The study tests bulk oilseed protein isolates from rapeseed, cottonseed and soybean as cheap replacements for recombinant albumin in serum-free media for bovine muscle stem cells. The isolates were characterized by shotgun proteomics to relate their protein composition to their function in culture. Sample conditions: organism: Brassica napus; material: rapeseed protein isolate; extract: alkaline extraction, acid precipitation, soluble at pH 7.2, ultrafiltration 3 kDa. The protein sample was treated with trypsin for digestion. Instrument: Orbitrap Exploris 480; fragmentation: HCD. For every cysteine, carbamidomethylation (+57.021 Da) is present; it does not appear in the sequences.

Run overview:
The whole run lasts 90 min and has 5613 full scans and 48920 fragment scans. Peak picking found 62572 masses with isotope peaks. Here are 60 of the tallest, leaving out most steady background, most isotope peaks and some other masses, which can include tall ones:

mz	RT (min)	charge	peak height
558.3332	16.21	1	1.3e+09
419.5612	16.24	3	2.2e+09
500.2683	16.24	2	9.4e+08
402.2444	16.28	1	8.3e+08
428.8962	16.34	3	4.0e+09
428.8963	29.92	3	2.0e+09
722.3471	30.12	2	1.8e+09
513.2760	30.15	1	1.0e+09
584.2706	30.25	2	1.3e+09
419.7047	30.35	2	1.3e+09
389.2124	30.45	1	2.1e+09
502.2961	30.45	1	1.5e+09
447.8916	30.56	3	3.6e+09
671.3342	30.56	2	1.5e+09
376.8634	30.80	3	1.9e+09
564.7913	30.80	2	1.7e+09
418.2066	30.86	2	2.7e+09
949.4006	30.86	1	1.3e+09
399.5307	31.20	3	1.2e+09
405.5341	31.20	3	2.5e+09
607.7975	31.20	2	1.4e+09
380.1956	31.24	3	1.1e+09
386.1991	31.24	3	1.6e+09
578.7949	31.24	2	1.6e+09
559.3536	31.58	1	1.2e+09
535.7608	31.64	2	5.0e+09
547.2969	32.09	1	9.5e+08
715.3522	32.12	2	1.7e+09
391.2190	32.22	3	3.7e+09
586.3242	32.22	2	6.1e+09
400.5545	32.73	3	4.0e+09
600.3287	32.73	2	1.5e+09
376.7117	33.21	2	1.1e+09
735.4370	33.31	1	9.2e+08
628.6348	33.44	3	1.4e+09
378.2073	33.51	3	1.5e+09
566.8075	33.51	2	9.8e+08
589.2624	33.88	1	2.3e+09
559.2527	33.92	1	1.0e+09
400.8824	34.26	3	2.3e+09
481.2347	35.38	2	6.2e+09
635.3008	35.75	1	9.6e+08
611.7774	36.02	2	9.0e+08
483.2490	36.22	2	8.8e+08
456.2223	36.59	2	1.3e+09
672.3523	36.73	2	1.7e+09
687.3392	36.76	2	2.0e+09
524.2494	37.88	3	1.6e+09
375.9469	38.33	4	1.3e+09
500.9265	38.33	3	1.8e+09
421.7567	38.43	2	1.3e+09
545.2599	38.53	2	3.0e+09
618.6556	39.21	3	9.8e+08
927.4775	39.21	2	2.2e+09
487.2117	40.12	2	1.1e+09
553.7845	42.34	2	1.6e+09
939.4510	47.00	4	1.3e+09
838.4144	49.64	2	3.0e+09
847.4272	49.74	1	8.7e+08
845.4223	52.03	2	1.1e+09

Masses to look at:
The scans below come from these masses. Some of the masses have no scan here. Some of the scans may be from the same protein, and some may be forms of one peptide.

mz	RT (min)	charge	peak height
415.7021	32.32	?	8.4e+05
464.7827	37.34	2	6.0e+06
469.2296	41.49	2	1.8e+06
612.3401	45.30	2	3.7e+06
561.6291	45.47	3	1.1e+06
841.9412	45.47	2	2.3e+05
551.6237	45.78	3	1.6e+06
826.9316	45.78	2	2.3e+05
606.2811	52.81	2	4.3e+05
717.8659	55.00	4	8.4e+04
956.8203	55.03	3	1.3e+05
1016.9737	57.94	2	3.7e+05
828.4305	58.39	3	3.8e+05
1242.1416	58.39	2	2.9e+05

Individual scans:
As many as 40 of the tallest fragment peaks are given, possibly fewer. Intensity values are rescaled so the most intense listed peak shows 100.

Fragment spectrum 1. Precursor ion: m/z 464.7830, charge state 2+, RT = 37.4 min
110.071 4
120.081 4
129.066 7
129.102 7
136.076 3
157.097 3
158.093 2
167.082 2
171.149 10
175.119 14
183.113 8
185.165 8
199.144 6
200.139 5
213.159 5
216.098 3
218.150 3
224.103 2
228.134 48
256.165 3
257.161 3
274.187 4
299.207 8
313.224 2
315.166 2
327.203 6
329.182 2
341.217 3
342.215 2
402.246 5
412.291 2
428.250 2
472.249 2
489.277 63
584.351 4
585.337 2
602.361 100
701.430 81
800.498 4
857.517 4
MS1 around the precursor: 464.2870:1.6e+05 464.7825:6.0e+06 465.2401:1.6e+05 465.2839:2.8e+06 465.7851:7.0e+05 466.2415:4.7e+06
Fragment matches: y(1) +R (175.12) | y(2) +V (274.19) | y(3) +Q (402.25) | y(4) +S (489.28) | y(5) +L (602.36) | y(6) +V (701.43) | y(7) +V (800.50) | y(8) +G (857.52) | b(2) +AG (129.07) | b(3) +V (228.13) | b(4) +V (327.20) | y(1)-NH3 (158.09) | y(2)-NH3 (257.16) | y(4)-NH3 (472.25) | y(5)-H2O (584.35) | y(5)-NH3 (585.34) | y(6)-H2O 2+ (342.22) | a(3) (200.14) | a(4) (299.21) | int GV-CO (129.10) | int GV (157.10) | int VV-CO (171.15) | int VL-CO (185.17) | int VV (199.14) | int VL (213.16) | int SQ (216.10) | int GVV (256.17) | int SQV (315.17) | int LSQ (329.18) | int VLSQ (428.25)
Interpretation: AGVVLSQVR (confident)
Source protein: Amine oxidase (HID58_048148, A0ABQ8B199)

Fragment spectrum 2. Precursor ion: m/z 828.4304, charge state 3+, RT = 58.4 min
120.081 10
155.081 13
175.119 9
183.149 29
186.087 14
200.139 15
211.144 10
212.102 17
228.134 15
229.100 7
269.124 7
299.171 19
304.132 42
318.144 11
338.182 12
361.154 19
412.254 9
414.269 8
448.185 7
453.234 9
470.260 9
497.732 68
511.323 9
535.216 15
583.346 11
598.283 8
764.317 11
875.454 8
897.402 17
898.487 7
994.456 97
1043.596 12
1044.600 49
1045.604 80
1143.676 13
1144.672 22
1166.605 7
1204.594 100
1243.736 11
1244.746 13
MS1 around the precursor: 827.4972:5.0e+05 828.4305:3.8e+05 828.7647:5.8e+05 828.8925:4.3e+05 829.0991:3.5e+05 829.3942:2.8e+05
Fragment matches: y(1) +R (175.12) | y(2) +Y (338.18) | y(8) (897.40) | y(9) +P (994.46) | y(9) 2+ (497.73) | y(11) +PI (1204.59) | b(2) +QV (228.13) | b(4) +IE (470.26) | b(5) +I (583.35) | b(8) +VDT (898.49) | b(11) +GPN (1166.61) | b(4)-NH3 (453.23) | a(2) (200.14) | int GP (155.08) | int IP-CO (183.15) | int AN (186.09) | int IP (211.14) | int PN (212.10) | int GPN (269.12)
Interpretation: QVIEIVDTGPNIPIPGSANTEYR (fairly confident)
Source protein: Amine oxidase (HID58_048148, A0ABQ8B199)

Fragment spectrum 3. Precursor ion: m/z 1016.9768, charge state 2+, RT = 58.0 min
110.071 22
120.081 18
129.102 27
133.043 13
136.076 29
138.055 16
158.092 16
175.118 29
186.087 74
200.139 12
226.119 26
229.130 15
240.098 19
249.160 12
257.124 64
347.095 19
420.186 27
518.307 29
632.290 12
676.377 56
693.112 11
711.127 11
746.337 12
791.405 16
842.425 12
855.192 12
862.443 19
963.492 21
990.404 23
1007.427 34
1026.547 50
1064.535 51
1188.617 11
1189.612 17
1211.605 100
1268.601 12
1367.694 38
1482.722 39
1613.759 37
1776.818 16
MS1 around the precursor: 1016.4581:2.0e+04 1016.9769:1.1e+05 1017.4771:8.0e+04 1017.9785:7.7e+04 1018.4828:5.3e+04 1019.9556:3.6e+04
Fragment matches: y(1) +R (175.12) | y(4) +PFV (518.31) | y(6) +GT (676.38) | y(7) +D (791.41) | y(8) +A (862.44) | y(9) +T (963.49) | y(10) +T (1064.54) | y(11) +F (1211.61) | y(13) +GV (1367.69) | y(14) +D (1482.72) | y(15) +M (1613.76) | y(16) +Y (1776.82) | b(2) +NA (186.09) | b(3) +A (257.12) | b(4) +Y (420.19) | b(3)-NH3 (240.10) | a(2) (158.09) | a(3) (229.13) | F immonium (120.08) | Y immonium (136.08)
Interpretation: NAAYMDGVFTTADGTPFVR (confident)
Source protein: Amine oxidase (HID58_048148, A0ABQ8B199)

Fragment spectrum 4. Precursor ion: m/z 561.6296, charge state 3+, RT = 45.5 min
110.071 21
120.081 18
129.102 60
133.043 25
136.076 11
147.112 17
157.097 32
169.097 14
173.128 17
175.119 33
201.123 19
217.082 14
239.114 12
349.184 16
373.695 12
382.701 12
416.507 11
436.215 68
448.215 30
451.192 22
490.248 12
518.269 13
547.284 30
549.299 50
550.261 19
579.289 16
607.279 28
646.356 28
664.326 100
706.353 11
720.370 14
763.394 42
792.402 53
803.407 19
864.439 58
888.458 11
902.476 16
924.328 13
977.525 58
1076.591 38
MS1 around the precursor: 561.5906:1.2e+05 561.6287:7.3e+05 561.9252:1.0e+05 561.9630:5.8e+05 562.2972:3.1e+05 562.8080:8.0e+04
Fragment matches: y(1) +R (175.12) | y(3) +SS (349.18) | y(4) +S (436.22) | y(5) +L (549.30) | y(6) +D (664.33) | y(7) +V (763.39) | y(8) +T (864.44) | y(9) +L (977.53) | y(10) +V (1076.59) | y(15) 2+ (792.40) | b(2) +VG (157.10) | b(6) (607.28) | b(7) +V (706.35) | b(9)-H2O (902.48) | a(2) (129.10) | a(6) (579.29) | int TV-CO (173.13) | int TV (201.12) | int DT (217.08) | int TH (239.11) | int PDTH (451.19) | int PDTHV (550.26) | H immonium (110.07)
Interpretation: VGPDTHVLTVDLSSSR (confident)
Source protein: Amine oxidase (HID58_048148, A0ABQ8B199)

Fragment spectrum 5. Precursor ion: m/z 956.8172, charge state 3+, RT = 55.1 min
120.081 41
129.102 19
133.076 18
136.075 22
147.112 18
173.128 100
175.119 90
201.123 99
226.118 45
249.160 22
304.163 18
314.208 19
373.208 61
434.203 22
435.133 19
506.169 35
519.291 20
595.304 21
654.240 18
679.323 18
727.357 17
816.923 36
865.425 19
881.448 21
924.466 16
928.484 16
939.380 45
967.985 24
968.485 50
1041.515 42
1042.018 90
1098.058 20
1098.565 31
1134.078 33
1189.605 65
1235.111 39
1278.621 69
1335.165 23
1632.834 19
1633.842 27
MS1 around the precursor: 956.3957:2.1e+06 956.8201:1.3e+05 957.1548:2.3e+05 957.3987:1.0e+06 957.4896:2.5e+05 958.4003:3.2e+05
Fragment matches: y(1) +K (147.11) | y(3) +PE (373.21) | y(14) (1632.83) | y(14) 2+ (816.92) | y(17) 2+ +SGA (924.47) | y(18) 2+ +S (967.99) | y(19) 2+ +F (1041.52) | y(20) 2+ +L (1098.06) | b(2) +SL (201.12) | b(3) +L (314.21) | y(1)-H2O (129.10) | y(6)-NH3 (727.36) | a(2) (173.13) | int GAP (226.12) | F immonium (120.08) | y(18) 2+ iso1 (968.49) | y(19) 2+ iso1 (1042.02) | y(20) 2+ iso1 (1098.57) | y(14) iso1 (1633.84)
Interpretation: SLLSSDALFSSGAPHAFHSIVLEEPEK (fairly confident)
Source protein: Amine oxidase (HID58_048148, A0ABQ8B199)

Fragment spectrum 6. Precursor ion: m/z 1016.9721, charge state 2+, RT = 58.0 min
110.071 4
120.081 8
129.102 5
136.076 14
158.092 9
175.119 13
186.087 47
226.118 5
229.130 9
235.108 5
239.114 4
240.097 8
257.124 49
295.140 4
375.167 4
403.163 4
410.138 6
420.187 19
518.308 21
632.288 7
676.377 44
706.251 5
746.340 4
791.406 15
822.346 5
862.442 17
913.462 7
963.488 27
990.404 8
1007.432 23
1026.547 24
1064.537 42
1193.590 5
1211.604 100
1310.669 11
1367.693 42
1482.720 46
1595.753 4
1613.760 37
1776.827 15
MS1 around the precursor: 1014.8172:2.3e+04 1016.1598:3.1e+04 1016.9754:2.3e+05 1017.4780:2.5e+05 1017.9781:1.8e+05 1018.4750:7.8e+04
Same precursor as scan 3 and at about the same time. Recurring here: scan 3's y(8), y(9), y(10), y(11), y(13), y(14), y(15) and y(16).
Fragment matches: y(1) +R (175.12) | y(4) +PFV (518.31) | y(6) +GT (676.38) | y(7) +D (791.41) | y(8) +A (862.44) | y(9) +T (963.49) | y(10) +T (1064.54) | y(11) +F (1211.60) | y(12) +V (1310.67) | y(13) +G (1367.69) | y(14) +D (1482.72) | y(15) +M (1613.76) | y(16) +Y (1776.83) | b(2) +NA (186.09) | b(3) +A (257.12) | b(4) +Y (420.19) | b(8) (822.35) | y(11)-H2O (1193.59) | y(15)-H2O (1595.75) | b(3)-H2O (239.11) | b(3)-NH3 (240.10) | b(4)-NH3 (403.16) | b(7)-NH3 (706.25) | a(2) (158.09) | a(3) (229.13) | int AY (235.11) | int YMD (410.14) | F immonium (120.08) | Y immonium (136.08)
Interpretation: NAAYMDGVFTTADGTPFVR (confident)
Source protein: Amine oxidase (HID58_048148, A0ABQ8B199)

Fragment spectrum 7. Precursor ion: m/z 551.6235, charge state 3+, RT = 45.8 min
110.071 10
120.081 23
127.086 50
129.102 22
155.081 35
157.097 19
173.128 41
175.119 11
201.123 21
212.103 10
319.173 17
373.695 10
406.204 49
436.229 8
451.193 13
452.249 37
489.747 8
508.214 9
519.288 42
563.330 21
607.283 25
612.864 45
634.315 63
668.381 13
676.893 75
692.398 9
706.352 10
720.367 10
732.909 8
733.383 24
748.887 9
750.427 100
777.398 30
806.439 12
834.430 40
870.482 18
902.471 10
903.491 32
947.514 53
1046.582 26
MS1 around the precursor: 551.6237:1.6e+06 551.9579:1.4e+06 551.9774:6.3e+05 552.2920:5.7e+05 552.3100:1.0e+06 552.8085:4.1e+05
Fragment matches: y(1) +R (175.12) | y(3) +SG (319.17) | y(4) +S (406.20) | y(5) +L (519.29) | y(6) +D (634.32) | y(7) +V (733.38) | y(8) +T (834.43) | y(9) +L (947.51) | y(10) +V (1046.58) | y(14) 2+ (748.89) | y(15) 2+ +G (777.40) | b(2) +VG (157.10) | b(6) (607.28) | b(7) +V (706.35) | b(9)-H2O (902.47) | a(2) (129.10) | int GP-CO (127.09) | int GP (155.08) | int TV-CO (173.13) | int TV (201.12) | int PDTH (451.19) | H immonium (110.07)
Interpretation: VGPDTHVLTVDLSSGR (confident)
Source protein: a variant or close relative of Amine oxidase (HID58_048148, A0ABQ8B199)

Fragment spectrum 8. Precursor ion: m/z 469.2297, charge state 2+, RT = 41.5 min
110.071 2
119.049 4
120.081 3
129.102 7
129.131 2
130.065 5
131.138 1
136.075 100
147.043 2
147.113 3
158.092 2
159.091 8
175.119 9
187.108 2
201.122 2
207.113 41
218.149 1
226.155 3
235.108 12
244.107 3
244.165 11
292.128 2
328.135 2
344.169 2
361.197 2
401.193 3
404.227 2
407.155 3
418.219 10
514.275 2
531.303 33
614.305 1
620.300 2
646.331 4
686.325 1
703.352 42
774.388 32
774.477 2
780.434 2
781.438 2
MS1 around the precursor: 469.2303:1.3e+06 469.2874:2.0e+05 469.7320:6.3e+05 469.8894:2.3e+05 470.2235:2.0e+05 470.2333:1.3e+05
Fragment matches: y(1) +R (175.12) | y(2) +W (361.20) | y(3) +G (418.22) | y(4) +I (531.30) | y(5) +D (646.33) | y(6) +G (703.35) | y(7) +A (774.39) | b(2) +YA (235.11) | b(3) +G (292.13) | b(4) +D (407.16) | y(1)-NH3 (158.09) | y(2)-NH3 (344.17) | y(3)-NH3 (401.19) | y(4)-NH3 (514.28) | y(6)-NH3 (686.33) | a(2) (207.11) | int GW (244.11) | Y immonium (136.08) | W immonium (159.09)
Interpretation: YAGDIGWR (confident)
Source protein: Amine oxidase (HID58_048148, A0ABQ8B199)

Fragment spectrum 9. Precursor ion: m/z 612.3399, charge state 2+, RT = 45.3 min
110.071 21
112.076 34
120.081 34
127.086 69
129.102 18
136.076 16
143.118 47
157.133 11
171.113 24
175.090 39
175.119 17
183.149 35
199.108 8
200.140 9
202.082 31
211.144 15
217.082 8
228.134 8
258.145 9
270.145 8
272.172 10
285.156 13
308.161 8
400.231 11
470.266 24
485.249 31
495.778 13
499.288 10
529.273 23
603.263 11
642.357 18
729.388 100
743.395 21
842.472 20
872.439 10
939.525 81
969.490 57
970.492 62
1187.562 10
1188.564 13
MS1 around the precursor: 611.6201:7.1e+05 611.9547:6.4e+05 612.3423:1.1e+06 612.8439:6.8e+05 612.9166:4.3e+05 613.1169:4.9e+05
Fragment matches: y(1) +R (175.12) | y(2) +P (272.17) | y(3) +Q (400.23) | y(4) +E (529.27) | y(5) +I (642.36) | y(6) +S (729.39) | y(7) +I (842.47) | y(8) +P (939.53) | y(8) 2+ (470.27) | b(2) +GL (171.11) | b(3) +N (285.16) | a(2) (143.12)
Interpretation: GLNPISIEQPR (confident)
Source protein: Amine oxidase (HID58_048148, A0ABQ8B199)

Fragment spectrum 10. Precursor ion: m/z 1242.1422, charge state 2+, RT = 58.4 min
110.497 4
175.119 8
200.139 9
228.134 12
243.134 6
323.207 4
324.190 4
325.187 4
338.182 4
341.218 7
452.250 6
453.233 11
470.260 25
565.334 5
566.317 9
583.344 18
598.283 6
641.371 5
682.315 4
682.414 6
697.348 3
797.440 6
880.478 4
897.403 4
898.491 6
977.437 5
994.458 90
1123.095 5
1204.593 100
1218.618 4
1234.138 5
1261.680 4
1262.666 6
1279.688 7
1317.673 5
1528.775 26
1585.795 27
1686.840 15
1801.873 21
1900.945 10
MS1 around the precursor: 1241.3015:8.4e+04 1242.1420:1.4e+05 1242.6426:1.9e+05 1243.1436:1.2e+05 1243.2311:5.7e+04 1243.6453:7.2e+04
Same neutral mass as scan 2, in a different charge state and at about the same time. The peaks in common include scan 2's b(4), b(5), b(8), y(1), y(2), y(8), y(9) and y(11).
Fragment matches: y(1) +R (175.12) | y(2) +Y (338.18) | y(5) +NTE (682.32) | y(8) +GSA (897.40) | y(9) +P (994.46) | y(11) +PI (1204.59) | y(12) +I (1317.67) | y(14) +PN (1528.78) | y(15) +G (1585.80) | y(16) +T (1686.84) | y(17) +D (1801.87) | y(18) +V (1900.95) | b(2) +QV (228.13) | b(3) +I (341.22) | b(4) +E (470.26) | b(5) +I (583.34) | b(6) +V (682.41) | b(7) +D (797.44) | b(8) +T (898.49) | b(12) (1279.69) | y(9)-NH3 (977.44) | b(3)-H2O (323.21) | b(3)-NH3 (324.19) | b(4)-H2O (452.25) | b(4)-NH3 (453.23) | b(5)-H2O (565.33) | b(5)-NH3 (566.32) | b(8)-H2O (880.48) | b(12)-H2O (1261.68) | b(12)-NH3 (1262.67) | a(2) (200.14) | int IE (243.13) | int PNI (325.19)
Interpretation: QVIEIVDTGPNIPIPGSANTEYR (confident)
Source protein: Amine oxidase (HID58_048148, A0ABQ8B199)

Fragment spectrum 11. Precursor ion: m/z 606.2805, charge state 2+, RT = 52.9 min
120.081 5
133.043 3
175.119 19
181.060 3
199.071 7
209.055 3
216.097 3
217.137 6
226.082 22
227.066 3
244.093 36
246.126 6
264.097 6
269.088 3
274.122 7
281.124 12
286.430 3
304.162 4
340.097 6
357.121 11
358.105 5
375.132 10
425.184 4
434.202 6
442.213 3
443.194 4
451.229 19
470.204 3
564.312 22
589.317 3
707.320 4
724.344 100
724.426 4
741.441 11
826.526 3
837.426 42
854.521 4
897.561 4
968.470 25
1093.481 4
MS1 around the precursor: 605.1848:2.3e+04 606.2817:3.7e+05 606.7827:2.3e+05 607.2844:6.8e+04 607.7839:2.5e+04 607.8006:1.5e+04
Fragment matches: y(1) +R (175.12) | y(2) +E (304.16) | y(3) +F (451.23) | y(4) +I (564.31) | y(5) +C (724.34) | y(6) +I (837.43) | y(7) +M (968.47) | b(2) +EN (244.09) | b(3) +M (375.13) | y(3)-NH3 (434.20) | y(5)-NH3 (707.32) | b(2)-H2O (226.08) | b(2)-NH3 (227.07) | b(3)-H2O (357.12) | b(3)-NH3 (358.11) | b(4)-H2O (470.20) | a(2) (216.10) | int IC-CO (246.13) | int IC (274.12) | F immonium (120.08) | C(cam) immonium (133.04)
Interpretation: ENMICIFER (confident)
Source protein: Amine oxidase (HID58_048148, A0ABQ8B199)

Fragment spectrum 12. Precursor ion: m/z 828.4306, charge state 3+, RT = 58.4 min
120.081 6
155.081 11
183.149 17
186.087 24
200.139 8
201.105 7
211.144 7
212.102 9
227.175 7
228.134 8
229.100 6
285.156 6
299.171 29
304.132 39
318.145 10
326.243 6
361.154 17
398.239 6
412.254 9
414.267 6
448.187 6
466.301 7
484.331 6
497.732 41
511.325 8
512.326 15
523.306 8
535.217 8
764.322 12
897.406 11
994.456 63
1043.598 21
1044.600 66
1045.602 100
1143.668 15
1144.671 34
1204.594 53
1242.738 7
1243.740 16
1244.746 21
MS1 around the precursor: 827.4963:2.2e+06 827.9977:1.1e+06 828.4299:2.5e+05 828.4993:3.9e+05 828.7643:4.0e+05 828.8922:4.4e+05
Same neutral mass as scan 10, in a different charge state and at about the same time. Shared peaks include that scan's b(2), y(8), y(9) and y(11).
Fragment matches: y(8) (897.41) | y(9) +P (994.46) | y(9) 2+ (497.73) | y(11) +PI (1204.59) | b(2) +QV (228.13) | a(2) (200.14)
Interpretation: QVIEIVDTGPNIPIPGSANTEYR (tentative)
Source protein: Amine oxidase (HID58_048148, A0ABQ8B199), if the peptide is right

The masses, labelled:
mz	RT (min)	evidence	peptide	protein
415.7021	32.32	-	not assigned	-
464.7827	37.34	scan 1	AGVVLSQVR	Amine oxidase (A0ABQ8B199)
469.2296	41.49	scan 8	YAGDIGWR	Amine oxidase (A0ABQ8B199)
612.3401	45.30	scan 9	GLNPISIEQPR	Amine oxidase (A0ABQ8B199)
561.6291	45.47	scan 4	VGPDTHVLTVDLSSSR	Amine oxidase (A0ABQ8B199)
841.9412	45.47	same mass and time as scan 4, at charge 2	VGPDTHVLTVDLSSSR	Amine oxidase (A0ABQ8B199)
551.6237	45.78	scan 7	VGPDTHVLTVDLSSGR	a variant or close relative of Amine oxidase (A0ABQ8B199)
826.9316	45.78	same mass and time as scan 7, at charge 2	VGPDTHVLTVDLSSGR	a variant or close relative of Amine oxidase (A0ABQ8B199)
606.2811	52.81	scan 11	ENMICIFER	Amine oxidase (A0ABQ8B199)
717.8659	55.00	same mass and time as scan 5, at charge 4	SLLSSDALFSSGAPHAFHSIVLEEPEK	Amine oxidase (A0ABQ8B199)
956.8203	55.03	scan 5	SLLSSDALFSSGAPHAFHSIVLEEPEK	Amine oxidase (A0ABQ8B199)
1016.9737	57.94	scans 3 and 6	NAAYMDGVFTTADGTPFVR	Amine oxidase (A0ABQ8B199)
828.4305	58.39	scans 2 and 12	QVIEIVDTGPNIPIPGSANTEYR	Amine oxidase (A0ABQ8B199)
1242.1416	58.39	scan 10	QVIEIVDTGPNIPIPGSANTEYR	Amine oxidase (A0ABQ8B199)

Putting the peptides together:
- Scans 1, 2, 3, 4, 5, 6, 7, 8, 9, 10 and 11: 9 peptides of Amine oxidase (HID58_048148, A0ABQ8B199) or of its close relatives. Scan 12 may belong here too.